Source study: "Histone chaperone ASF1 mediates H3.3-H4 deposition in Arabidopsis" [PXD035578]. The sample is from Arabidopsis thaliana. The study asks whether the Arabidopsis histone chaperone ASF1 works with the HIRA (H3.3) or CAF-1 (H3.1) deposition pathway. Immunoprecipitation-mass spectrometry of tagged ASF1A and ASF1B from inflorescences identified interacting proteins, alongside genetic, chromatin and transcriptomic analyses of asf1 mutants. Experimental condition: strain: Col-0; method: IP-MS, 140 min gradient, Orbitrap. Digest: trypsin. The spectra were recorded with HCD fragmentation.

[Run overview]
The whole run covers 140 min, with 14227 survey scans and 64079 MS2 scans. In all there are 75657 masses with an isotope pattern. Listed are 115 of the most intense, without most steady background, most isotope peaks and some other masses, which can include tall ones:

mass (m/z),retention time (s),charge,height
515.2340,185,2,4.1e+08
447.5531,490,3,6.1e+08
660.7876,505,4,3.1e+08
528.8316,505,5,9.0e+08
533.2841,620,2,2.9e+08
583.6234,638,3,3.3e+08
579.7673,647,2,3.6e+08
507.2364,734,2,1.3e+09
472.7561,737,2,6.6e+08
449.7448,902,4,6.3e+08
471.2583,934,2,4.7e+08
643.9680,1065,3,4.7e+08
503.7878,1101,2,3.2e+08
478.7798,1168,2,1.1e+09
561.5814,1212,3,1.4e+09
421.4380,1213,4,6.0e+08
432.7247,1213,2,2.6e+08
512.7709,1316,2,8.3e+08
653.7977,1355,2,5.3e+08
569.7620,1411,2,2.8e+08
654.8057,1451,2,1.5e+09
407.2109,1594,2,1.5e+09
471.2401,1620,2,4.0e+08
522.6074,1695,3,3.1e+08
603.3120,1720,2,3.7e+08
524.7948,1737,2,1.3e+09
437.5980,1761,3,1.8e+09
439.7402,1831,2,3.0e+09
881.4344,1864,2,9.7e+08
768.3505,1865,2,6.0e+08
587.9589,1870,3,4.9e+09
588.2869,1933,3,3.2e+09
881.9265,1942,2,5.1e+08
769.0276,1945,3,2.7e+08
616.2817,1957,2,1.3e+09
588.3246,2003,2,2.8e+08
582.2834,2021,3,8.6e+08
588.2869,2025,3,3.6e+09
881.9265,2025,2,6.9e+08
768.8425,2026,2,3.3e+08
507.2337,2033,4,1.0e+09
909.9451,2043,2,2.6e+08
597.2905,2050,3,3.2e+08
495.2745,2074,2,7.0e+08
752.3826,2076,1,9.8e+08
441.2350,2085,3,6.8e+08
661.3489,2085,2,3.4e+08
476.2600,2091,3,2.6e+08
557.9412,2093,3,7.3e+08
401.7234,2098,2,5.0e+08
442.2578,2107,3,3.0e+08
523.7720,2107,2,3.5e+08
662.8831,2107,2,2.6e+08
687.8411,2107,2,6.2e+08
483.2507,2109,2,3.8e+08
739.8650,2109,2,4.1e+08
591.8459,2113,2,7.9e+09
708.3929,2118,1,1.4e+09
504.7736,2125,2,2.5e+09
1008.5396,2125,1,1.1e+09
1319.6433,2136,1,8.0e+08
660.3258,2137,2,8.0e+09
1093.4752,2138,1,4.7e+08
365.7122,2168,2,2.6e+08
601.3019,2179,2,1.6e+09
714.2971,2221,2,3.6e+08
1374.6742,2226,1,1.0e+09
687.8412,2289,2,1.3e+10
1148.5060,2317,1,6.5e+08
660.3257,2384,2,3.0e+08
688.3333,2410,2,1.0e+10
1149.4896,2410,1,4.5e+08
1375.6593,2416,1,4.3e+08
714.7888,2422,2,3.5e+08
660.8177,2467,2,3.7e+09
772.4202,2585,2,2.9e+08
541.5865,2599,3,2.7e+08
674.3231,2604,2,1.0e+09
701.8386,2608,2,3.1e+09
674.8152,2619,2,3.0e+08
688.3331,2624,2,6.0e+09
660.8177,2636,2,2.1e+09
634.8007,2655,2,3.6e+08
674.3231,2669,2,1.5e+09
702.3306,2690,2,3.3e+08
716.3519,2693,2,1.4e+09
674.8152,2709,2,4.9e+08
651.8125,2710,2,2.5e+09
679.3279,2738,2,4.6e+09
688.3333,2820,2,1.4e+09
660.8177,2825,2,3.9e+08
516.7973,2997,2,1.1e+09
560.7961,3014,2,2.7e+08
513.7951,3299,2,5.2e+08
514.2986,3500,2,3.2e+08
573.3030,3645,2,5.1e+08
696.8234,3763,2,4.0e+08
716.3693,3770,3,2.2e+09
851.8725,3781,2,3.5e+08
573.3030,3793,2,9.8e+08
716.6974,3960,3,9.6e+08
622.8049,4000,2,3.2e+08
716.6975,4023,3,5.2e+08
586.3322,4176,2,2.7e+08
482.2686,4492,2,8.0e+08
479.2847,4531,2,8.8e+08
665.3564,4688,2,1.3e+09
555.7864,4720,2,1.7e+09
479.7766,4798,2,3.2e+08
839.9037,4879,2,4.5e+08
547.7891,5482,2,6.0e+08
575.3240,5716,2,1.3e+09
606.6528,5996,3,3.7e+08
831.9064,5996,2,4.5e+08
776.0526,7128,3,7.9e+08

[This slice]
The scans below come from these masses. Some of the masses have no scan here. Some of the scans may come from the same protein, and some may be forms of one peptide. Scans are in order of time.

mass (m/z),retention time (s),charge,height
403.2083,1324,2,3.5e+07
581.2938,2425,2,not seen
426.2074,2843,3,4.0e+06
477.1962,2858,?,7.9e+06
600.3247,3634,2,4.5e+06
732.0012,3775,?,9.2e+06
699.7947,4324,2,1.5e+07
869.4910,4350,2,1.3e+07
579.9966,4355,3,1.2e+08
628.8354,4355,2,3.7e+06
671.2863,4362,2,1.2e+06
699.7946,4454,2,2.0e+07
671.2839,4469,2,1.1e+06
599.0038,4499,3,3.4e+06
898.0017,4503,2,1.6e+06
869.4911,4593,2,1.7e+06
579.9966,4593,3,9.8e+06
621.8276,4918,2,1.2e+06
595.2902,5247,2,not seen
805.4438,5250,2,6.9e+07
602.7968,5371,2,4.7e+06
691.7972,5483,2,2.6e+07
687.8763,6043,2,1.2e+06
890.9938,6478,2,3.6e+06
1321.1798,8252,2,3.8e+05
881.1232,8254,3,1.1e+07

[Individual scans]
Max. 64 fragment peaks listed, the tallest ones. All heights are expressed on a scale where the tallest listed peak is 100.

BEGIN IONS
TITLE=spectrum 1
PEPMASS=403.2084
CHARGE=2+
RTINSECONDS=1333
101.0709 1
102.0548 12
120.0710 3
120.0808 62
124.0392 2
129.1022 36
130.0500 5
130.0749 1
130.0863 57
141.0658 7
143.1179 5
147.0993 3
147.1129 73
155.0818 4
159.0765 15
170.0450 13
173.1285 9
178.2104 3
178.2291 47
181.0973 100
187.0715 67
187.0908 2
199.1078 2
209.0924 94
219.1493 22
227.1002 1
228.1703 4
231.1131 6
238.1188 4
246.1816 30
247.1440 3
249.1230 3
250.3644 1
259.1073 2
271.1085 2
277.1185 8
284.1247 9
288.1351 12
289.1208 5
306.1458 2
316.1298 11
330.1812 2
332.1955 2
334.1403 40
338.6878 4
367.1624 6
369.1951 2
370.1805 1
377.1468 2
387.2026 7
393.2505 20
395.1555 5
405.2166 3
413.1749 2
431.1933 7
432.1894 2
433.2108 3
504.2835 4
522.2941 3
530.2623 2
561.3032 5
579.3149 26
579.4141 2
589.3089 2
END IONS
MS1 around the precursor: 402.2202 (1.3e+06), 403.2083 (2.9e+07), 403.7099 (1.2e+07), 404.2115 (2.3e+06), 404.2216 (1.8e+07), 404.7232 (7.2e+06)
Peaks accounted for: 147.11 y1 +K | 246.18 y2 +V | 393.25 y3 +F | 522.29 y4 +E | 579.31 y5 +G | 338.69 y6^2 +P | 227.10 b2 +EP | 284.12 b3 +G | 129.10 y1-H2O | 130.09 y1-NH3 | 228.17 y2-H2O | 504.28 y4-H2O | 561.30 y5-H2O | 209.09 b2-H2O | 395.16 b4-H2O | 102.05 a1 | 199.11 a2 | 155.08 PG internal | 159.08 GE-CO internal | 187.07 GE internal | 219.15 FV-CO internal | 247.14 FV internal | 249.12 EF-CO internal | 259.11 EF-H2O internal | 277.12 EF internal | 316.13 GEF-H2O internal | 334.14 GEF internal | 431.19 PGEF internal | 433.21 GEFV internal | 530.26 PGEFV internal | 120.08 imm F
Matches:
1) EPGEFVK - 99%

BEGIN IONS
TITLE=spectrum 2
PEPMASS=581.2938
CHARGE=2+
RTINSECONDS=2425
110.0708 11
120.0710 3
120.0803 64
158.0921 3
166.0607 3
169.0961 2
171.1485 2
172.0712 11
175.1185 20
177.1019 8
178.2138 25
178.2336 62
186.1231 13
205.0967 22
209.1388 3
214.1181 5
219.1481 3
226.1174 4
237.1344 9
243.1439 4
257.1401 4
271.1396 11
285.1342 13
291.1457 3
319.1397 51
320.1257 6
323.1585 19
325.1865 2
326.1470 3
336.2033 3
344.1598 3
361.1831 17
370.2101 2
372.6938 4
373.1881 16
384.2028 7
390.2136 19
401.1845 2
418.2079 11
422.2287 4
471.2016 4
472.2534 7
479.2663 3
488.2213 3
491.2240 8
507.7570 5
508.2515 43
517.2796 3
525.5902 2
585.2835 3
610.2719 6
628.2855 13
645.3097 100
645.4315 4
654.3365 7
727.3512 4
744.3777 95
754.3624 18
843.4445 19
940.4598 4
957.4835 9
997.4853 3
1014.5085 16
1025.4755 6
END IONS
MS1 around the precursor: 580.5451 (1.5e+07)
Peaks accounted for: 175.12 y1 +R | 361.18 y3 +GE | 508.25 y4 +F | 645.31 y5 +H | 323.16 y5^2 | 744.38 y6 +V | 372.69 y6^2 | 843.44 y7 +V | 422.23 y7^2 | 957.48 y8 +N | 1014.51 y9 +G | 507.76 y9^2 | 205.10 b2 +FG | 319.14 b3 +N | 418.21 b4 +V | 517.28 b5 +V | 654.34 b6 +H | 158.09 y1-NH3 | 344.16 y3-NH3 | 491.22 y4-NH3 | 628.29 y5-NH3 | 727.35 y6-NH3 | 940.46 y8-NH3 | 997.49 y9-NH3 | 401.18 b4-NH3 | 177.10 a2 | 291.15 a3 | 390.21 a4 | 172.07 GN internal | 186.12 NV-CO internal | 209.14 VH-CO internal | 214.12 NV internal | 237.13 VH internal | 257.14 HF-CO internal | 271.14 GNV internal | 285.13 HF internal | 336.20 VVH internal | 370.21 GNVV internal | 384.20 VHF internal | 471.20 HFGE internal | 110.07 imm H | 120.08 imm F
Matches:
1) FGNVVHFGER - 99%

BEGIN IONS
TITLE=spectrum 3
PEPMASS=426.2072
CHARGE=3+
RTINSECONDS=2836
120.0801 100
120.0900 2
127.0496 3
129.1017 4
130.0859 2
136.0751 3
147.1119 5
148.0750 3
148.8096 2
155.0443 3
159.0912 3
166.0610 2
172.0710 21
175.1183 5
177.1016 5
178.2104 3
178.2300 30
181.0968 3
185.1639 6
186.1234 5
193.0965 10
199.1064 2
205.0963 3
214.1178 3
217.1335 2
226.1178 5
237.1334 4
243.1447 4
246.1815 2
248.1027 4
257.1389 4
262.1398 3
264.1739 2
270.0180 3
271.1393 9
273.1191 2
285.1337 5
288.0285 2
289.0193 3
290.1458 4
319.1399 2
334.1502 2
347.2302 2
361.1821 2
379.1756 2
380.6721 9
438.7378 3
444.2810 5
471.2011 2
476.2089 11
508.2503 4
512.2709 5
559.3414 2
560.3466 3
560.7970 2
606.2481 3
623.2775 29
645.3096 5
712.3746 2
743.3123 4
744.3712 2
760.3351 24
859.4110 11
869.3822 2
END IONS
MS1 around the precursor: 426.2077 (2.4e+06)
Relative to scan 2, this peptide measures about 115.03 Da heavier. The peaks in common include that scan's b2 and b3. Moved by the same mass, divided by the ion's charge: that scan's y1 to 290.15 (y2 here), y3 to 476.21 (y4 here), y4 to 623.28 (y5 here), y5 to 760.34 (y6 here), y5^2 to 380.67 (y6^2 here).
Peaks accounted for: 290.15 y2 +RD | 476.21 y4 +GE | 623.28 y5 +F | 760.34 y6 +H | 380.67 y6^2 | 859.41 y7 +V | 205.10 b2 +FG | 319.14 b3 +N | 273.12 y2-NH3 | 606.25 y5-NH3 | 743.31 y6-NH3 | 177.10 a2 | 172.07 GN internal | 186.12 NV-CO internal | 214.12 NV internal | 237.13 VH internal | 257.14 HF-CO internal | 271.14 GNV internal | 285.13 HF internal | 471.20 HFGE internal | 120.08 imm F
Matches:
1) FGNVVHFGERD - 99%

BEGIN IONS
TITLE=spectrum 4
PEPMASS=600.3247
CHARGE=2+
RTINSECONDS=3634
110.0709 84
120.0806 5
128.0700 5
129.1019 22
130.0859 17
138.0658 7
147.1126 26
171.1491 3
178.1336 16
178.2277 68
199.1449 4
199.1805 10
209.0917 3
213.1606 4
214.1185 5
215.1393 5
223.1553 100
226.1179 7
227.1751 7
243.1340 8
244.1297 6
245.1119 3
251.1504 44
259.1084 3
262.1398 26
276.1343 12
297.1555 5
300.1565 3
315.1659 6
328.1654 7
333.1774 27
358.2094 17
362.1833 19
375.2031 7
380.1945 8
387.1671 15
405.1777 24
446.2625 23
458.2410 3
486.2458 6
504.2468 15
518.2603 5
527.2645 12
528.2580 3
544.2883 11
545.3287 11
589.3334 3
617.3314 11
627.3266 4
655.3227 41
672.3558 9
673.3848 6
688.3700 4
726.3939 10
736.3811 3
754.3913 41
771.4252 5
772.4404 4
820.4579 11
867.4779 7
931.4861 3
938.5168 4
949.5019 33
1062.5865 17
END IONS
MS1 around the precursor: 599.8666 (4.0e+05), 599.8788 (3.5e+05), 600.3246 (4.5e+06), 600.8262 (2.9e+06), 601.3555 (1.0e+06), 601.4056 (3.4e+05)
Peaks accounted for: 147.11 y1 +K | 262.14 y2 +D | 333.18 y3 +A | 446.26 y4 +L | 545.33 y5 +V | 673.38 y6 +Q | 820.46 y7 +F | 949.50 y8 +E | 1062.59 y9 +I | 251.15 b2 +HI | 380.19 b3 +E | 527.26 b4 +F | 655.32 b5 +Q | 328.17 b5^2 | 754.39 b6 +V | 867.48 b7 +L | 938.52 b8 +A | 129.10 y1-H2O | 130.09 y1-NH3 | 244.13 y2-H2O | 245.11 y2-NH3 | 315.17 y3-H2O | 931.49 y8-H2O | 362.18 b3-H2O | 736.38 b6-H2O | 518.26 b9-H2O^2 | 223.16 a2 | 627.33 a5 | 726.39 a6 | 213.16 VL internal | 215.14 IE-CO internal | 243.13 IE internal | 276.13 FQ internal | 300.16 LAD internal | 375.20 FQV internal | 387.17 EFQ-H2O internal | 405.18 EFQ internal | 504.25 EFQV internal | 110.07 imm H | 120.08 imm F
Matches:
1) HIEFQVLADK - 99%

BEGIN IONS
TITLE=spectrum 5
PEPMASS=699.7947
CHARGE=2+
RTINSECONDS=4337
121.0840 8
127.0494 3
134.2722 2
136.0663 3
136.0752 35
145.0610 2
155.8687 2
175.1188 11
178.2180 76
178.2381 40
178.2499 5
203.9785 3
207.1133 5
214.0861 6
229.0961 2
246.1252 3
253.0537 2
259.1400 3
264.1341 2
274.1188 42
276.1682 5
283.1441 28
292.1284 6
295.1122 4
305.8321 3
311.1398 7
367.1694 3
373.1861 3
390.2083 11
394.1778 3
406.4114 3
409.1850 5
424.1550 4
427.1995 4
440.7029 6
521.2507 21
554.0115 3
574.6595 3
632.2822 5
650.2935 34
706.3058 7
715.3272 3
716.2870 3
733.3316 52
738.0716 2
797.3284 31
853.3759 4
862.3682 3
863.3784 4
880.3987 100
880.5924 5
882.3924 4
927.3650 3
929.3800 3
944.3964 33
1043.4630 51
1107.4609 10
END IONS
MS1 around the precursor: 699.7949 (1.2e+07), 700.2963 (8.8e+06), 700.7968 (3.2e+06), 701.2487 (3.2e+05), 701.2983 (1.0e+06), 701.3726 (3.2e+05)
Peaks accounted for: 175.12 y1 +R | 276.17 y2 +T | 390.21 y3 +N | 521.25 y4 +M | 650.29 y5 +E | 797.33 y6 +M[Oxidation] | 944.40 y7 +F | 1107.46 y8 +Y | 145.06 b2 +GS | 292.13 b3 +F | 259.14 y2-NH3 | 373.19 y3-NH3 | 632.28 y5-H2O | 733.33 y6-CH4SO | 880.40 y7-CH4SO | 927.37 y7-NH3 | 1043.46 y8-CH4SO | 127.05 b2-H2O | 274.12 b3-H2O | 264.13 a3 | 424.16 FM[Oxidation]E internal | 136.08 imm Y
Matches:
1) GSFYFM[Oxidation]EMNTR - 99%

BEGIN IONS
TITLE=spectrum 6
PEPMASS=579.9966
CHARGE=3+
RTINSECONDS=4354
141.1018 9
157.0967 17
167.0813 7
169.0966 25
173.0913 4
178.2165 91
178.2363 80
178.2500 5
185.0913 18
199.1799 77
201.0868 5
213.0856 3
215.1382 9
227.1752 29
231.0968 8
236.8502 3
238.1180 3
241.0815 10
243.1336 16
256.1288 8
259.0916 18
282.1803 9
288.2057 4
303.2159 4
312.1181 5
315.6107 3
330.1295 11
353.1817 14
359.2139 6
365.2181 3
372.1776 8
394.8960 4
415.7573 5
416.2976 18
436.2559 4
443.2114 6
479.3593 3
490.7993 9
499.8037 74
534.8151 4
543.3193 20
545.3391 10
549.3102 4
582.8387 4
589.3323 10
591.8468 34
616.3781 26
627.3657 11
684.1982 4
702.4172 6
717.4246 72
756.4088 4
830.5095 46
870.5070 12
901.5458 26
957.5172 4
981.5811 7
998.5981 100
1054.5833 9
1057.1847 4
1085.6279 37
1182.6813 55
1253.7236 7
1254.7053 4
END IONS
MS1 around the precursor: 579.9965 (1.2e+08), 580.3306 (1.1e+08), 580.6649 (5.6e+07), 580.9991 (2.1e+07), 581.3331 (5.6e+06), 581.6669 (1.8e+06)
Peaks accounted for: 303.22 y2 +RK | 416.30 y3 +L | 545.34 y4 +E | 616.38 y5 +A | 717.42 y6 +T | 359.21 y6^2 | 830.51 y7 +L | 415.76 y7^2 | 901.55 y8 +A | 998.60 y9 +P | 499.80 y9^2 | 1085.63 y10 +S | 543.32 y10^2 | 1182.68 y11 +P | 591.85 y11^2 | 1253.72 y12 +A | 627.37 y12^2 | 756.41 y14^2 +EE | 227.18 b2 +LL | 981.58 y9-NH3 | 490.80 y9-H2O^2 | 582.84 y11-H2O^2 | 199.18 a2 | 141.10 AP-CO internal | 157.10 PS-CO internal | 167.08 PS-H2O internal | 169.10 AP internal | 173.09 TA internal | 185.09 PS internal | 201.09 EA internal | 215.14 LT internal | 231.10 EE-CO internal | 238.12 APS-H2O internal | 241.08 EE-H2O internal | 243.13 LE internal | 256.13 APS internal | 259.09 EE internal | 282.18 PAL internal | 312.12 EEA-H2O internal | 330.13 EEA internal | 353.18 APSP internal | 372.18 LEE internal | 443.21 LEEA internal
Matches:
1) LLEEAPSPALTAELRK - 99%

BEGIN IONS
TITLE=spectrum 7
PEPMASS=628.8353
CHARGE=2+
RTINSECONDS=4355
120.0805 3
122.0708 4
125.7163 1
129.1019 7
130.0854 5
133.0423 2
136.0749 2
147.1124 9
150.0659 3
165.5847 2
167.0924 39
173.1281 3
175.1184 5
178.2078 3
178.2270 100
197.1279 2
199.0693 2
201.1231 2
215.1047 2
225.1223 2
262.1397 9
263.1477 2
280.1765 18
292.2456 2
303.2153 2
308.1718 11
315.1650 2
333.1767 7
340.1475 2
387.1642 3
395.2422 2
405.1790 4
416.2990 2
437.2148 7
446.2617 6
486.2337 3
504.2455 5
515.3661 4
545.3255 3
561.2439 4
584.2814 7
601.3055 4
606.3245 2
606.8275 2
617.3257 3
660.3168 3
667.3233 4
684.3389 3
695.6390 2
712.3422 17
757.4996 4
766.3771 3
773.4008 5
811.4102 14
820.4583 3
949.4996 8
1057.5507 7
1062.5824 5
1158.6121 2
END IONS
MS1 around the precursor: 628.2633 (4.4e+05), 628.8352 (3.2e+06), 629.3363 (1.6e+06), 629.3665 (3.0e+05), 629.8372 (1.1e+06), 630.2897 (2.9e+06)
Relative to scan 4, this peptide measures about 57.02 Da heavier. Shared peaks include that scan's y1, y2, y3, y4, y5, y7, y8 and y9. Shifted by that mass: scan 4's b2 to 308.17, b3 to 437.21, b4 to 584.28, b5 to 712.34, b6 to 811.41.
Peaks accounted for: 147.11 y1 +K | 262.14 y2 +D | 333.18 y3 +A | 446.26 y4 +L | 545.33 y5 +V | 820.46 y7 +FQ | 949.50 y8 +E | 1062.58 y9 +I | 308.17 b2 +[Carbamidomethyl]-HI | 437.21 b3 +E | 584.28 b4 +F | 712.34 b5 +Q | 811.41 b6 +V | 129.10 y1-H2O | 130.09 y1-NH3 | 315.17 y3-H2O | 167.09 a1 | 280.18 a2 | 387.16 EFQ-H2O internal | 405.18 EFQ internal | 504.25 EFQV internal | 120.08 imm F
Matches:
1) [Carbamidomethyl]-HIEFQVLADK - 80%
2) H[Carbamidomethyl]IEFQVLADK - 5%

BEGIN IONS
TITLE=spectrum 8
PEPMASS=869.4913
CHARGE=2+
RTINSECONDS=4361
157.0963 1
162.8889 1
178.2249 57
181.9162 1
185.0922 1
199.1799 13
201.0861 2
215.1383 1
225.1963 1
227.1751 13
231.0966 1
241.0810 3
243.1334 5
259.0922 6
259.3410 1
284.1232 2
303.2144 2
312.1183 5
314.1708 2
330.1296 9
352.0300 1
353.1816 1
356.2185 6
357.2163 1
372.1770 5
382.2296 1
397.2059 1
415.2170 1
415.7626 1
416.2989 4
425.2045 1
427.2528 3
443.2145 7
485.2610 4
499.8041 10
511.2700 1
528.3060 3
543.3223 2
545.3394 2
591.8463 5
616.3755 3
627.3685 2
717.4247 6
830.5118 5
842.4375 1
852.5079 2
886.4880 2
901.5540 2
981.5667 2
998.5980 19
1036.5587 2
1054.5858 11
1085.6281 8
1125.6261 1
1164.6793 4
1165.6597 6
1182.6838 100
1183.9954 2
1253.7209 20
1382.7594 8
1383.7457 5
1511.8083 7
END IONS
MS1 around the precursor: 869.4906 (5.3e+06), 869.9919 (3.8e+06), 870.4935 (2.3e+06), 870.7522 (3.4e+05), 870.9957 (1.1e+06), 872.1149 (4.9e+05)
Same neutral mass as scan 6, at another charge and at about the same time. Recurring here: scan 6's y9, y9^2, y10, y10^2, y11, y11^2, y12 and y12^2.
Peaks accounted for: 303.21 y2 +RK | 416.30 y3 +L | 545.34 y4 +E | 616.38 y5 +A | 717.42 y6 +T | 830.51 y7 +L | 901.55 y8 +A | 998.60 y9 +P | 499.80 y9^2 | 1085.63 y10 +S | 543.32 y10^2 | 1182.68 y11 +P | 591.85 y11^2 | 1253.72 y12 +A | 627.37 y12^2 | 1382.76 y13 +E | 1511.81 y14 +E | 227.18 b2 +LL | 356.22 b3 +E | 485.26 b4 +E | 981.57 y9-NH3 | 1164.68 y11-H2O | 1165.66 y11-NH3 | 199.18 a2 | 157.10 PS-CO internal | 185.09 PS internal | 201.09 EA internal | 215.14 LT internal | 231.10 EE-CO internal | 241.08 EE-H2O internal | 243.13 LE internal | 259.09 EE internal | 312.12 EEA-H2O internal | 314.17 AEL internal | 330.13 EEA internal | 353.18 APSP internal | 357.22 ALTA internal | 372.18 LEE internal | 415.22 LTAE internal | 443.21 LEEA internal
Matches:
1) LLEEAPSPALTAELRK - 99%

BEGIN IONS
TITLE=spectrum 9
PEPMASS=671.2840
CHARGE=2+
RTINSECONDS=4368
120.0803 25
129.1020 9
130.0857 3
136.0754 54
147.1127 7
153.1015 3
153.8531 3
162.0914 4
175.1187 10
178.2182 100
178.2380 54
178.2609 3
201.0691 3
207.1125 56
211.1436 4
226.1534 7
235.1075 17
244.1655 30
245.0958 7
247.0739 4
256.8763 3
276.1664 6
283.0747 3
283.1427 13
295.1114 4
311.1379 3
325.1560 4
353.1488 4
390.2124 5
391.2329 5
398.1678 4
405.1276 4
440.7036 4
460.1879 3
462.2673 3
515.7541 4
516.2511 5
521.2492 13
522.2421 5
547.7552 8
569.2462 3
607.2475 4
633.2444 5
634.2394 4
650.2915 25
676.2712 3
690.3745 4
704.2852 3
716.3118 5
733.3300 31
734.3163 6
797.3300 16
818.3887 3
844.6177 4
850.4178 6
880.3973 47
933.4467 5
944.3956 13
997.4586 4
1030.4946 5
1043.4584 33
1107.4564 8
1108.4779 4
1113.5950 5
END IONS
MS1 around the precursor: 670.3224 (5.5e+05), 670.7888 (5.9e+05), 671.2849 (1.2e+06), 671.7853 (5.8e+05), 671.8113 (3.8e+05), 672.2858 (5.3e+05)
Against scan 5, this peptide measures about 57.02 Da lighter. Recurring here: that scan's y1, y2, y3, y4, y5, y6, y7 and y8. Shifted by that mass: that scan's b3 to 235.11 (b2 here).
Peaks accounted for: 175.12 y1 +R | 276.17 y2 +T | 390.21 y3 +N | 521.25 y4 +M | 650.29 y5 +E | 797.33 y6 +M[Oxidation] | 944.40 y7 +F | 1107.46 y8 +Y | 235.11 b2 +SF | 398.17 b3 +Y | 733.33 y6-CH4SO | 880.40 y7-CH4SO | 1043.46 y8-CH4SO | 207.11 a2 | 120.08 imm F | 136.08 imm Y
Matches:
1) SFYFM[Oxidation]EMNTR - 99%

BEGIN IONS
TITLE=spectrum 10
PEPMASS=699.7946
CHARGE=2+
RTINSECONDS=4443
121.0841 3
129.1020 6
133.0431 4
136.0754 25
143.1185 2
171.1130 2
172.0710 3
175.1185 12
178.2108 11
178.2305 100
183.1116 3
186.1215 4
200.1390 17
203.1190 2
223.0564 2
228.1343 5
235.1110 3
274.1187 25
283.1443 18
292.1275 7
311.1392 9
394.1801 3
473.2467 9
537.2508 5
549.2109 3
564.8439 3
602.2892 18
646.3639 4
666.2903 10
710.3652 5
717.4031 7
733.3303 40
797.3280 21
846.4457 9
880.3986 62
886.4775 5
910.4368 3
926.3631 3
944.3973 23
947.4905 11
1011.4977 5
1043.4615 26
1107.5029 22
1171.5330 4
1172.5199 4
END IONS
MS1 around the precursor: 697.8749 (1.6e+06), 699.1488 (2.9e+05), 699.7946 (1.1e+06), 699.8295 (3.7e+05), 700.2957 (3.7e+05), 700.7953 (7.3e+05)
The same precursor as scan 5, but 2 min later. A modification may sit on another residue here, which would move the fragments between the two sites. Recurring here: that scan's b3, y1, y6 and y7.
Peaks accounted for: 175.12 y1 +R | 537.25 y4 +M[Oxidation]NT | 666.29 y5 +E | 797.33 y6 +M | 944.40 y7 +F | 292.13 b3 +GSF | 473.25 y4-CH4SO | 602.29 y5-CH4SO | 733.33 y6-CH4SO | 880.40 y7-CH4SO | 1043.46 y8-CH4SO | 274.12 b3-H2O | 136.08 imm Y
Matches:
1) GSFYFMEM[Oxidation]NTR - 99%

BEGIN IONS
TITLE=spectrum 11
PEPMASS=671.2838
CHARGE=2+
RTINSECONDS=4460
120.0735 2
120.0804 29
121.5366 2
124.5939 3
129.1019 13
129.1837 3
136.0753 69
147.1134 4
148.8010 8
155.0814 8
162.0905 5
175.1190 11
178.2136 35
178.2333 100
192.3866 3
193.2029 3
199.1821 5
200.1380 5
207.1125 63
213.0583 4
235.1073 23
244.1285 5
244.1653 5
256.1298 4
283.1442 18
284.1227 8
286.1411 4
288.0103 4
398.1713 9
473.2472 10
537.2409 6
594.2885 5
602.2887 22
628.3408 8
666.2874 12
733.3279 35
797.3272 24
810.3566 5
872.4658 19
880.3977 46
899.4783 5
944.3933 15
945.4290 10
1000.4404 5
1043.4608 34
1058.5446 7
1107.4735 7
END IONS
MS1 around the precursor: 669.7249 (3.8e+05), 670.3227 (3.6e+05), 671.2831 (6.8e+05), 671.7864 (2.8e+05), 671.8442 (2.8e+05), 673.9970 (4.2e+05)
The same precursor as scan 9, but 2 min later. A modification may sit on another residue here, which would move the fragments between the two sites. Recurring here: that scan's b2, b3, y1, y6 and y7.
Peaks accounted for: 175.12 y1 +R | 537.24 y4 +M[Oxidation]NT | 666.29 y5 +E | 797.33 y6 +M | 944.39 y7 +F | 235.11 b2 +SF | 398.17 b3 +Y | 473.25 y4-CH4SO | 602.29 y5-CH4SO | 733.33 y6-CH4SO | 880.40 y7-CH4SO | 1043.46 y8-CH4SO | 207.11 a2 | 120.08 imm F | 136.08 imm Y
Matches:
1) SFYFMEM[Oxidation]NTR - 99%

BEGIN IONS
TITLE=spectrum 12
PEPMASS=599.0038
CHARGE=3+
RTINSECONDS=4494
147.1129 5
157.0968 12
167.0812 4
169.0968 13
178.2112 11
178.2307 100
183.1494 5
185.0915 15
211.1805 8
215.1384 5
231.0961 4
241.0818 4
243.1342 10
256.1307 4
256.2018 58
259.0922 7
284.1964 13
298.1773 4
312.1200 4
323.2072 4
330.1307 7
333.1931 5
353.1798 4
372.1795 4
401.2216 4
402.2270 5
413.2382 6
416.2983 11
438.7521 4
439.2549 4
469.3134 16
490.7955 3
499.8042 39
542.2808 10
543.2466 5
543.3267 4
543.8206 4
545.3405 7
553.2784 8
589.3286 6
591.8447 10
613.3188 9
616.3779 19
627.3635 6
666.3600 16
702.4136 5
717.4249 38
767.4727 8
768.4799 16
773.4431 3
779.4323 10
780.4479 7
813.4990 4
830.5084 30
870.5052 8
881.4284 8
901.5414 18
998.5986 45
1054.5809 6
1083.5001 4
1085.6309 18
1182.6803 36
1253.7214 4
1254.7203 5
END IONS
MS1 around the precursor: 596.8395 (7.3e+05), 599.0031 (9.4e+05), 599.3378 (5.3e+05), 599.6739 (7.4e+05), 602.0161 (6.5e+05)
Against scan 8, the neutral mass is about 57.02 Da heavier. Recurring here: scan 8's y8, y9, y9^2, y10, y11, y11^2, y12 and y12^2. Shifted by that mass: that scan's b2 to 284.20, b3 to 413.24, b4 to 542.28.
Peaks accounted for: 147.11 y1 +K | 416.30 y3 +LR | 545.34 y4 +E | 616.38 y5 +A | 717.42 y6 +T | 830.51 y7 +L | 901.54 y8 +A | 998.60 y9 +P | 499.80 y9^2 | 1085.63 y10 +S | 1182.68 y11 +P | 591.84 y11^2 | 1253.72 y12 +A | 627.36 y12^2 | 284.20 b2 +[Carbamidomethyl]-LL | 413.24 b3 +E | 542.28 b4 +E | 613.32 b5 +A | 490.80 y9-H2O^2 | 256.20 a2 | 157.10 PS-CO internal | 167.08 PS-H2O internal | 169.10 AP internal | 185.09 PS internal | 215.14 LT internal | 231.10 EE-CO internal | 241.08 EE-H2O internal | 243.13 LE internal | 256.13 APS internal | 259.09 EE internal | 312.12 EEA-H2O internal | 330.13 EEA internal | 353.18 APSP internal | 372.18 LEE internal | 1254.72 y12 13C
Matches:
1) [Carbamidomethyl]-LLEEAPSPALTAELRK - 70%
2) something else - 30%

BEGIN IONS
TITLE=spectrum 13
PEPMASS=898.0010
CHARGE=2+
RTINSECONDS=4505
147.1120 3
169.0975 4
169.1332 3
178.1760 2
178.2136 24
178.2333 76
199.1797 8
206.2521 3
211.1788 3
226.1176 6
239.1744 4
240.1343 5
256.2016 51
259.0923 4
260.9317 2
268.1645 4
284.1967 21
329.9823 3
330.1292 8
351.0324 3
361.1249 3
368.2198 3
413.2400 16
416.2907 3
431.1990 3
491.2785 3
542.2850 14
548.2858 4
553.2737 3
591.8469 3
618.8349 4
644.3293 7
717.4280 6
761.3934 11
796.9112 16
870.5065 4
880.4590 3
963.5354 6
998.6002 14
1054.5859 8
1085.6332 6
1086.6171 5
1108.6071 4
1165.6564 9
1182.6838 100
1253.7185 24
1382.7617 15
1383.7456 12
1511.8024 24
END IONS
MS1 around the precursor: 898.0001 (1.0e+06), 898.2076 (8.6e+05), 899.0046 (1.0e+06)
Compared with scan 8, the neutral mass is about 57.02 Da heavier. Shared peaks include that scan's y6, y9, y10, y11, y11^2, y12, y13 and y14. Moved by the same mass: that scan's b2 to 284.20, b3 to 413.24, b4 to 542.29.
Peaks accounted for: 147.11 y1 +K | 717.43 y6 | 998.60 y9 +PAL | 1085.63 y10 +S | 1182.68 y11 +P | 591.85 y11^2 | 1253.72 y12 +A | 1382.76 y13 +E | 1511.80 y14 +E | 284.20 b2 +[Carbamidomethyl]-LL | 413.24 b3 +E | 542.29 b4 +E | 1165.66 y11-NH3 | 256.20 a2 | 169.10 AP internal | 259.09 EE internal | 330.13 EEA internal
Matches:
1) [Carbamidomethyl]-LLEEAPSPALTAELRK - 70%
2) something else - 30%

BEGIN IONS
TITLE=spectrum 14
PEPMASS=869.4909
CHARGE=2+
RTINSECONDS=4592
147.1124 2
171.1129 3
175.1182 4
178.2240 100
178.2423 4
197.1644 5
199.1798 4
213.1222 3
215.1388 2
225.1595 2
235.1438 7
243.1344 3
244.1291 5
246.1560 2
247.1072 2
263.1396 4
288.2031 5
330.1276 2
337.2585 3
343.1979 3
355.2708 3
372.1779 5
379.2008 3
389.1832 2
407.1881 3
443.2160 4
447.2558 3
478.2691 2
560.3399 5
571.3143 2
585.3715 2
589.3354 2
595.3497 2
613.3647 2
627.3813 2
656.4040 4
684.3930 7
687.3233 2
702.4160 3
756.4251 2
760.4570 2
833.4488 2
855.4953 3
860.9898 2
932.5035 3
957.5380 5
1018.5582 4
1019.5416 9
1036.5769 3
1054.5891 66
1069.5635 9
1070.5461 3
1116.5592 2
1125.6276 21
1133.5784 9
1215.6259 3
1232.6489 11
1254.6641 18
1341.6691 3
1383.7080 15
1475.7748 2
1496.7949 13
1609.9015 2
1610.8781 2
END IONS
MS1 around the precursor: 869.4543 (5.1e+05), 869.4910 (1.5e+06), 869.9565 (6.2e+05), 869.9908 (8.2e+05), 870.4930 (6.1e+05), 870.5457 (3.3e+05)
Peaks accounted for: 175.12 y1 +R | 288.20 y2 +L | 589.34 y5 +TAE | 702.42 y6 +L | 957.54 y9 +SPA | 1054.59 y10 +P | 1125.63 y11 +A | 1254.66 y12 +E | 1383.71 y13 +E | 1496.79 y14 +L | 355.27 b3 +KLL | 684.39 b6 +EEA | 1036.58 b10 | 571.31 y5-H2O | 756.43 y7-NH3 | 225.16 b2-NH3 | 337.26 b3-H2O | 595.35 b5-H2O | 1018.56 b10-H2O | 1019.54 b10-NH3 | 215.14 LT internal | 243.13 LE internal | 330.13 EEA internal | 372.18 LEE internal | 443.22 LEEA internal
Matches:
1) KLLEEAPSPALTAELR - 99%

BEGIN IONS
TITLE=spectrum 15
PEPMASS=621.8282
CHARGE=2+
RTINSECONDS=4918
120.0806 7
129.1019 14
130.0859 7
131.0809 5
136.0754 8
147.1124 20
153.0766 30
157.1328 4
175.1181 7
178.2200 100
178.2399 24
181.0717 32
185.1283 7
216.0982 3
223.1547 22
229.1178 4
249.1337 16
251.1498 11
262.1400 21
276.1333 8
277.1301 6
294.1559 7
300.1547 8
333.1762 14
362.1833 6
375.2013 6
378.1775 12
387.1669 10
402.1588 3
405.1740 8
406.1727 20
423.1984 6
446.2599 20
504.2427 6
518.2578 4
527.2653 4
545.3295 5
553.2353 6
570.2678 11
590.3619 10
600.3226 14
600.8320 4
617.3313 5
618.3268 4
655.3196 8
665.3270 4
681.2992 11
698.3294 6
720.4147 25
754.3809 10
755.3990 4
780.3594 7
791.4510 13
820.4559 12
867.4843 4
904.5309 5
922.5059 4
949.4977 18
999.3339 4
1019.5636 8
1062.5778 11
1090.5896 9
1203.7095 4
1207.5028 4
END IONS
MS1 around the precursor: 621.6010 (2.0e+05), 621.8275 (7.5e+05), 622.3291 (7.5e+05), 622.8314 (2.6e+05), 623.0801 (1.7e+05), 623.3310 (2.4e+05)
Against scan 4, this peptide measures about 43.01 Da heavier. The peaks in common include that scan's y1, y2, y3, y4, y5, y7, y8 and y9. Moved by the same mass: scan 4's b2 to 294.16, b3 to 423.20, b4 to 570.27, b5 to 698.33.
Peaks accounted for: 147.11 y1 +K | 262.14 y2 +D | 333.18 y3 +A | 446.26 y4 +L | 545.33 y5 +V | 820.46 y7 +FQ | 949.50 y8 +E | 1062.58 y9 +I | 181.07 b1 +[Carbamyl]-H | 294.16 b2 +I | 423.20 b3 +E | 570.27 b4 +F | 698.33 b5 +Q | 129.10 y1-H2O | 130.09 y1-NH3 | 681.30 b5-NH3 | 780.36 b6-NH3 | 153.08 a1 | 300.15 LAD internal | 375.20 FQV internal | 387.17 EFQ-H2O internal | 405.17 EFQ internal | 504.24 EFQV internal | 518.26 IEFQ internal | 120.08 imm F
Matches:
1) [Carbamyl]-HIEFQVLADK - 90%

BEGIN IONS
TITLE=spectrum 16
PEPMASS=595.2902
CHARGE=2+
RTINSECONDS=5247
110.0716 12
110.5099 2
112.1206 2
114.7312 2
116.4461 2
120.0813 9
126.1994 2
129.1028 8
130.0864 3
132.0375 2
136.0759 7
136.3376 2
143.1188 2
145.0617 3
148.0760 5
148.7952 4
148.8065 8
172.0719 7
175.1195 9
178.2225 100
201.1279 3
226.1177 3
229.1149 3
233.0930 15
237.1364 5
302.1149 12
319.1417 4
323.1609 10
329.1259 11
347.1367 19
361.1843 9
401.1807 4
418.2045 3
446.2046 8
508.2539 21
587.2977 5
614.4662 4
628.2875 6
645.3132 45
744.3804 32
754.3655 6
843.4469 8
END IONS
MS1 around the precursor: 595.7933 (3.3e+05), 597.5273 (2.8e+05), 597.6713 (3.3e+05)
Against scan 2, the neutral mass is about 27.99 Da heavier. Recurring here: scan 2's y1, y3, y4, y5, y5^2, y6 and y7. Moved by the same mass: scan 2's b2 to 233.09, b3 to 347.14, b4 to 446.20.
Peaks accounted for: 175.12 y1 +R | 361.18 y3 +GE | 508.25 y4 +F | 645.31 y5 +H | 323.16 y5^2 | 744.38 y6 +V | 843.45 y7 +V | 233.09 b2 +[Formyl]-FG | 347.14 b3 +N | 446.20 b4 +V | 628.29 y5-NH3 | 329.13 b3-H2O | 148.08 a1 | 319.14 a3 | 172.07 GN internal | 237.14 VH internal | 110.07 imm H | 120.08 imm F
Matches:
1) [Formyl]-FGNVVHFGER - 85%
2) something else - 15%

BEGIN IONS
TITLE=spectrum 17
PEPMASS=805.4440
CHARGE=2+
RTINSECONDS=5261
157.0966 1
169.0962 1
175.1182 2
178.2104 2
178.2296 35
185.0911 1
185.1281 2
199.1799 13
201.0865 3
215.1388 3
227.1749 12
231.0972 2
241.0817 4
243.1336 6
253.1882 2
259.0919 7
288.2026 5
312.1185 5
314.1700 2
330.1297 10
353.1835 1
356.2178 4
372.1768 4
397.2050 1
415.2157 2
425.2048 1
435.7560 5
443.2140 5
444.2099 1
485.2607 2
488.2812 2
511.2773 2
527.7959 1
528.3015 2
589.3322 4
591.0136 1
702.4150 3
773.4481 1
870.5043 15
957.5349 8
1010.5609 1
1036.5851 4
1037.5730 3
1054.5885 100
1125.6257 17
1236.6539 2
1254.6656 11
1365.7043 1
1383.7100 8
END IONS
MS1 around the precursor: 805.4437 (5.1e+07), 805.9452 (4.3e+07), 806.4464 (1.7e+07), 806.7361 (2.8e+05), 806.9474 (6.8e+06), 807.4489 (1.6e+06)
Relative to scan 14, this peptide measures about 128.09 Da lighter. Recurring here: that scan's y2, y5, y6, y9, y10, y11, y12 and y13. Moved by the same mass: that scan's b3 to 227.17 (b2 here).
Peaks accounted for: 175.12 y1 +R | 288.20 y2 +L | 488.28 y4 +AE | 589.33 y5 +T | 702.42 y6 +L | 773.45 y7 +A | 870.50 y8 +P | 435.76 y8^2 | 957.53 y9 +S | 1054.59 y10 +P | 527.80 y10^2 | 1125.63 y11 +A | 1254.67 y12 +E | 1383.71 y13 +E | 227.17 b2 +LL | 356.22 b3 +E | 485.26 b4 +E | 1036.59 y10-H2O | 1236.65 y12-H2O | 1365.70 y13-H2O | 199.18 a2 | 157.10 PS-CO internal | 169.10 AP internal | 185.09 PS internal | 185.13 AL internal | 201.09 EA internal | 215.14 LT internal | 231.10 EE-CO internal | 241.08 EE-H2O internal | 243.13 LE internal | 259.09 EE internal | 312.12 EEA-H2O internal | 314.17 AEL internal | 330.13 EEA internal | 353.18 APSP internal | 372.18 LEE internal | 415.22 LTAE internal | 443.21 LEEA internal
Matches:
1) LLEEAPSPALTAELR - 99%

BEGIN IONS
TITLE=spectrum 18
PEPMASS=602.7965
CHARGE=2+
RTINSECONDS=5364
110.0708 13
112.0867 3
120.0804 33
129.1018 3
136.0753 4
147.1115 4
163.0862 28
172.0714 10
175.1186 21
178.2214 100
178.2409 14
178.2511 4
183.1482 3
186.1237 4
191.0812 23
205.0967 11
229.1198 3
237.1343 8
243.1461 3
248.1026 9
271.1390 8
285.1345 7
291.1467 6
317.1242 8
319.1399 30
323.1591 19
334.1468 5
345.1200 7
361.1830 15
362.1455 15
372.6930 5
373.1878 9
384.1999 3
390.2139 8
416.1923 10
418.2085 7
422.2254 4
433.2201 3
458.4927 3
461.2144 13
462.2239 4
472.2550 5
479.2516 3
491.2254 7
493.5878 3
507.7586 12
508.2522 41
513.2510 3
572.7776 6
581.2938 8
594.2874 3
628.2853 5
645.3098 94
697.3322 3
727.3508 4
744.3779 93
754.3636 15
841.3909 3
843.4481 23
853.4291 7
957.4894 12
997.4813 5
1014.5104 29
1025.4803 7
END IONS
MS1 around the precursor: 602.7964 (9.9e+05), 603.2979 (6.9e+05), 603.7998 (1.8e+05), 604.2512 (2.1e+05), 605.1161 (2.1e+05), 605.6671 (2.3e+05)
Relative to scan 2, the neutral mass is about 43.01 Da heavier. Shared peaks include scan 2's y5^2, y6, y6^2, y7, y7^2, y8, y9 and y9^2. Moved by the same mass: that scan's b2 to 248.10, b3 to 362.15, b4 to 461.21.
Peaks accounted for: 175.12 y1 +R | 361.18 y3 +GE | 508.25 y4 +F | 645.31 y5 +H | 323.16 y5^2 | 744.38 y6 +V | 372.69 y6^2 | 843.45 y7 +V | 422.23 y7^2 | 957.49 y8 +N | 479.25 y8^2 | 1014.51 y9 +G | 507.76 y9^2 | 191.08 b1 +[Carbamyl]-F | 248.10 b2 +G | 362.15 b3 +N | 461.21 b4 +V | 491.23 y4-NH3 | 628.29 y5-NH3 | 727.35 y6-NH3 | 997.48 y9-NH3 | 345.12 b3-NH3 | 163.09 a1 | 334.15 a3 | 433.22 a4 | 594.29 precursor-NH3^2 | 172.07 GN internal | 205.10 FG internal | 237.13 VH internal | 271.14 GNV internal | 285.13 HF internal | 384.20 VHF internal | 110.07 imm H | 112.09 imm R-NH3 | 120.08 imm F
Matches:
1) [Carbamyl]-FGNVVHFGER - 90%

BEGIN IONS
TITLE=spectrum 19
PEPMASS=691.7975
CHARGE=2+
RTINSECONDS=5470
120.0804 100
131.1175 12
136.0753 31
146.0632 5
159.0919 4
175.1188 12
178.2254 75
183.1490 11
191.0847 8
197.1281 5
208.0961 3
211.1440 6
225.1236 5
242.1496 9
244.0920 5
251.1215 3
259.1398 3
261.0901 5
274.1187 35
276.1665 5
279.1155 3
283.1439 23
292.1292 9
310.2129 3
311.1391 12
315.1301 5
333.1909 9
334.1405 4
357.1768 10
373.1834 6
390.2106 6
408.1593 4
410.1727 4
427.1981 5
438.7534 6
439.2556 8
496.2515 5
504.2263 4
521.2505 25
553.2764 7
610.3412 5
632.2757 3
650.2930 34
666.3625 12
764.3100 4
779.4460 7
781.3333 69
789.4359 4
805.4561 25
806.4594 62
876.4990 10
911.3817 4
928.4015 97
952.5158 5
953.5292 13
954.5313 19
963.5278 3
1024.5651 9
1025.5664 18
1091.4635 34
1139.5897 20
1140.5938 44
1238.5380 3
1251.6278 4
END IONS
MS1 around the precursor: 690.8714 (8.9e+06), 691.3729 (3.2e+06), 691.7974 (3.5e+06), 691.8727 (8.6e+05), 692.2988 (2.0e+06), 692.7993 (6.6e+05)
Against scan 10, the neutral mass is about 15.99 Da lighter. Recurring here: that scan's b3 and y1. Shifted by that mass: scan 10's y4 to 521.25, y5 to 650.29, y6 to 781.33, y7 to 928.40.
Peaks accounted for: 175.12 y1 +R | 276.17 y2 +T | 390.21 y3 +N | 521.25 y4 +M | 650.29 y5 +E | 781.33 y6 +M | 928.40 y7 +F | 1091.46 y8 +Y | 1238.54 y9 +F | 292.13 b3 +GSF | 259.14 y2-NH3 | 373.18 y3-NH3 | 504.23 y4-NH3 | 632.28 y5-H2O | 764.31 y6-NH3 | 911.38 y7-NH3 | 274.12 b3-H2O | 251.12 FM-CO internal | 261.09 ME internal | 279.12 FM internal | 283.14 FY-CO internal | 311.14 FY internal | 408.16 FME internal | 120.08 imm F | 136.08 imm Y
Matches:
1) GSFYFMEMNTR - 99%

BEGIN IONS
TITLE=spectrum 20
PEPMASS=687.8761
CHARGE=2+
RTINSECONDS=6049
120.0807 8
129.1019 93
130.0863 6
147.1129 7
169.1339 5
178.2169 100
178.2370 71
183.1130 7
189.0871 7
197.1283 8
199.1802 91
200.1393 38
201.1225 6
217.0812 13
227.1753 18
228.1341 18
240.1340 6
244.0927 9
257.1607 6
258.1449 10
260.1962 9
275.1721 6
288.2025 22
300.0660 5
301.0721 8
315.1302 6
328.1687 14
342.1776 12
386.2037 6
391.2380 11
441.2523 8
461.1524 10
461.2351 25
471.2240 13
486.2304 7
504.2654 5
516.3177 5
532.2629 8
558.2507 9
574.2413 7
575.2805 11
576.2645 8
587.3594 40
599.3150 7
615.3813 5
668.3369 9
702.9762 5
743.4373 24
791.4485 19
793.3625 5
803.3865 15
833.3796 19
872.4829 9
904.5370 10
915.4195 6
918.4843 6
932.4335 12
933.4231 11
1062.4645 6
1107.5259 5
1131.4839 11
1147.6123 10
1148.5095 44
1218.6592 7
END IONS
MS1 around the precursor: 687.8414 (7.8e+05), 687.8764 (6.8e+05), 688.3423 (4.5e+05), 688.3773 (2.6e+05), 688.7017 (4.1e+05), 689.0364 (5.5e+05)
Peaks accounted for: 147.11 y1 +K | 260.20 y2 +I | 391.24 y3 +M | 587.36 y5 +PV | 791.45 y7 +GF | 904.54 y8 +I | 1147.61 y10 +NE | 1218.66 y11 +A | 228.13 b2 +[Carbamidomethyl]-VA | 342.18 b3 +N | 471.22 b4 +E | 130.09 y1-NH3 | 129.10 a1 | 200.14 a2 | 315.13 ANE internal | 328.17 PVM internal | 441.25 PVMI internal | 120.08 imm F
Matches:
1) [Carbamidomethyl]-VANEIGFPVMIK - 90%

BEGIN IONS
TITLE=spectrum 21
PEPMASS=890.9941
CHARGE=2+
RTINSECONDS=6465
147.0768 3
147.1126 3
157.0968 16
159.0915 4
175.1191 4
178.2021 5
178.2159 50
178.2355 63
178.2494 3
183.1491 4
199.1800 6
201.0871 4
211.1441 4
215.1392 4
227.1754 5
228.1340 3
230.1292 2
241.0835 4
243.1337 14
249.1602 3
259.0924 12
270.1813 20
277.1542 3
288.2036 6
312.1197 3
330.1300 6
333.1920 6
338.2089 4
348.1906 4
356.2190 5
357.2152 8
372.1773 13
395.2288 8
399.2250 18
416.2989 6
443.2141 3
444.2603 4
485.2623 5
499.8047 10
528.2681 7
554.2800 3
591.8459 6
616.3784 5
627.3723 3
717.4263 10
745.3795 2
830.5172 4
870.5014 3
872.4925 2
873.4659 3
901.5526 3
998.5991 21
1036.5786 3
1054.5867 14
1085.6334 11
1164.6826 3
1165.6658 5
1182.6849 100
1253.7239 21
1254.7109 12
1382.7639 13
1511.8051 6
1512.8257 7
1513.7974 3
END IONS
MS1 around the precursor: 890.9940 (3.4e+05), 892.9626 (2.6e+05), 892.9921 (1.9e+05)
Against scan 8, this peptide measures about 43.01 Da heavier. Recurring here: scan 8's y9, y9^2, y10, y11, y11^2, y12, y13 and y14. Moved by the same mass: that scan's b2 to 270.18, b3 to 399.23, b4 to 528.27.
Peaks accounted for: 147.11 y1 +K | 416.30 y3 +LR | 616.38 y5 +AE | 717.43 y6 +T | 830.52 y7 +L | 901.55 y8 +A | 998.60 y9 +P | 499.80 y9^2 | 1085.63 y10 +S | 1182.68 y11 +P | 591.85 y11^2 | 1253.72 y12 +A | 1382.76 y13 +E | 1511.81 y14 +E | 157.10 b1 +[Carbamyl]-L | 270.18 b2 +L | 399.23 b3 +E | 528.27 b4 +E | 1164.68 y11-H2O | 1165.67 y11-NH3 | 201.09 EA internal | 215.14 LT internal | 241.08 EE-H2O internal | 243.13 LE internal | 259.09 EE internal | 312.12 EEA-H2O internal | 330.13 EEA internal | 357.22 ALTA internal | 372.18 LEE internal | 443.21 LEEA internal
Matches:
1) [Carbamyl]-LLEEAPSPALTAELRK - 90%

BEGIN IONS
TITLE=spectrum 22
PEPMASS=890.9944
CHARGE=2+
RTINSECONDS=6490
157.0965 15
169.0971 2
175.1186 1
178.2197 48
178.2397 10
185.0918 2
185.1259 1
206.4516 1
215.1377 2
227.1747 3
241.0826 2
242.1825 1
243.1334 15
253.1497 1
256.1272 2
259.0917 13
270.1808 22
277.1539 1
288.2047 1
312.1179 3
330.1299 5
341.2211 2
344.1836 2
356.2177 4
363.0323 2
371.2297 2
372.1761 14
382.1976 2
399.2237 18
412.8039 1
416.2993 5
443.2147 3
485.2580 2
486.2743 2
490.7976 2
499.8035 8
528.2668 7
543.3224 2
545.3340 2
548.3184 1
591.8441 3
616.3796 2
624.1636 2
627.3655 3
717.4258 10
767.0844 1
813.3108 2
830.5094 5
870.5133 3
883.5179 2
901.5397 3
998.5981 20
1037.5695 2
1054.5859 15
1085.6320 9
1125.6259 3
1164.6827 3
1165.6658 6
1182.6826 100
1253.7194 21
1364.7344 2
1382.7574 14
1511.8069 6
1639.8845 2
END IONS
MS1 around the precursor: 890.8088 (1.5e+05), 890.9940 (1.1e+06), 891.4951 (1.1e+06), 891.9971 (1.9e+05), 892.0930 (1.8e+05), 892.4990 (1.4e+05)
Same precursor as scan 21 and at about the same time. Recurring here: scan 21's y9, y9^2, y10, y11, y11^2, y12, y13 and y14.
Peaks accounted for: 416.30 y3 +LRK | 616.38 y5 +AE | 717.43 y6 +T | 830.51 y7 +L | 901.54 y8 +A | 998.60 y9 +P | 499.80 y9^2 | 1085.63 y10 +S | 543.32 y10^2 | 1182.68 y11 +P | 591.84 y11^2 | 1253.72 y12 +A | 627.37 y12^2 | 1382.76 y13 +E | 1511.81 y14 +E | 157.10 b1 +[Carbamyl]-L | 270.18 b2 +L | 399.22 b3 +E | 528.27 b4 +E | 490.80 y9-H2O^2 | 1164.68 y11-H2O | 1165.67 y11-NH3 | 371.23 a3 | 169.10 AP internal | 185.09 PS internal | 215.14 LT internal | 241.08 EE-H2O internal | 243.13 LE internal | 256.13 APS internal | 259.09 EE internal | 312.12 EEA-H2O internal | 330.13 EEA internal | 372.18 LEE internal | 443.21 LEEA internal
Matches:
1) [Carbamyl]-LLEEAPSPALTAELRK - 85%
2) something else - 15%

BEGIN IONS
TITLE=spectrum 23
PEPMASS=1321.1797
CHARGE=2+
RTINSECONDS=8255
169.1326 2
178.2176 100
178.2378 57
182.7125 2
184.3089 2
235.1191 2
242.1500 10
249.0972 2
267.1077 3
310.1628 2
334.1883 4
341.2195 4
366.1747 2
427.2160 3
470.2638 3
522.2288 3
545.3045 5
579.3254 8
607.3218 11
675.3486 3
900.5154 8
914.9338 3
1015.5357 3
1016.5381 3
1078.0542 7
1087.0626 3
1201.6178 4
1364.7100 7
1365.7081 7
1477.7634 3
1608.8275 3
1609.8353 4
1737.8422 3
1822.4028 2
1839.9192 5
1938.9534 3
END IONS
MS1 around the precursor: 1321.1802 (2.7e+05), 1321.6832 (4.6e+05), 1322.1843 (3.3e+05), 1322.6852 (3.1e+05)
Peaks accounted for: 545.30 y4 | 900.52 y7 +LIE | 1015.54 y8 +D | 1364.71 y11 +YSV | 1608.83 y13 +MI | 242.15 b2 +IQ | 341.22 b3 +V | 470.26 b4 +E | 607.32 b5 +H | 1078.05 y18-NH3^2 | 579.33 a5 | 334.19 HPV internal | 366.17 VEH internal | 427.22 PVTE internal | 1016.54 y8 13C | 1365.71 y11 13C | 1609.84 y13 13C
Matches:
1) IQVEHPVTEMIYSVDLIEEQIR - 99%

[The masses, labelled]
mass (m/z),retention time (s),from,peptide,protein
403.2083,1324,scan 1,EPGEFVK,CAC2
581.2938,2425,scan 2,FGNVVHFGER,CAC2
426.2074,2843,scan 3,FGNVVHFGERD,CAC2
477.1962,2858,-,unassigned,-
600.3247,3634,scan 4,HIEFQVLADK,CAC2
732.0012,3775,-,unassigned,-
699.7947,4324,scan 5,GSFYFM[Oxidation]EMNTR,CAC2
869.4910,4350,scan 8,LLEEAPSPALTAELRK,CAC2
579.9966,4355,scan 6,LLEEAPSPALTAELRK,CAC2
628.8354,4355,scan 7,[Carbamidomethyl]-HIEFQVLADK (site uncertain),CAC2
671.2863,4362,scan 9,SFYFM[Oxidation]EMNTR,CAC2
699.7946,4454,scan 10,GSFYFMEM[Oxidation]NTR,CAC2
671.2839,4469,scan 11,SFYFMEM[Oxidation]NTR,CAC2
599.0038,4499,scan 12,[Carbamidomethyl]-LLEEAPSPALTAELRK (uncertain),"CAC2, if the peptide is right"
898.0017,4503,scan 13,[Carbamidomethyl]-LLEEAPSPALTAELRK (uncertain),"CAC2, if the peptide is right"
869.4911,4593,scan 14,KLLEEAPSPALTAELR,CAC2
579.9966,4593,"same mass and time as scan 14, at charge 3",KLLEEAPSPALTAELR,CAC2
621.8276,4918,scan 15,[Carbamyl]-HIEFQVLADK,CAC2
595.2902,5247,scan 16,[Formyl]-FGNVVHFGER,CAC2
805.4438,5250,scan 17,LLEEAPSPALTAELR,CAC2
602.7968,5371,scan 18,[Carbamyl]-FGNVVHFGER,CAC2
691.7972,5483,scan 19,GSFYFMEMNTR,CAC2
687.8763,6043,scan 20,[Carbamidomethyl]-VANEIGFPVMIK,CAC2
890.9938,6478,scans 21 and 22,[Carbamyl]-LLEEAPSPALTAELRK,CAC2
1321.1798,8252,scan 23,IQVEHPVTEMIYSVDLIEEQIR,CAC2
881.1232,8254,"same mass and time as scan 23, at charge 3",IQVEHPVTEMIYSVDLIEEQIR,CAC2

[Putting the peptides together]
- Scans 1, 2, 3, 4, 5, 6, 7, 8, 9, 10, 11, 14, 15, 16, 17, 18, 19, 20, 21, 22 and 23: 11 peptides of Biotin carboxylase, chloroplastic (CAC2, O04983). These scans cover residues 219-230, 245-251, 280-300, 309-325 and 354-386 of its 537 residues. Scans 12 and 13 may belong here too.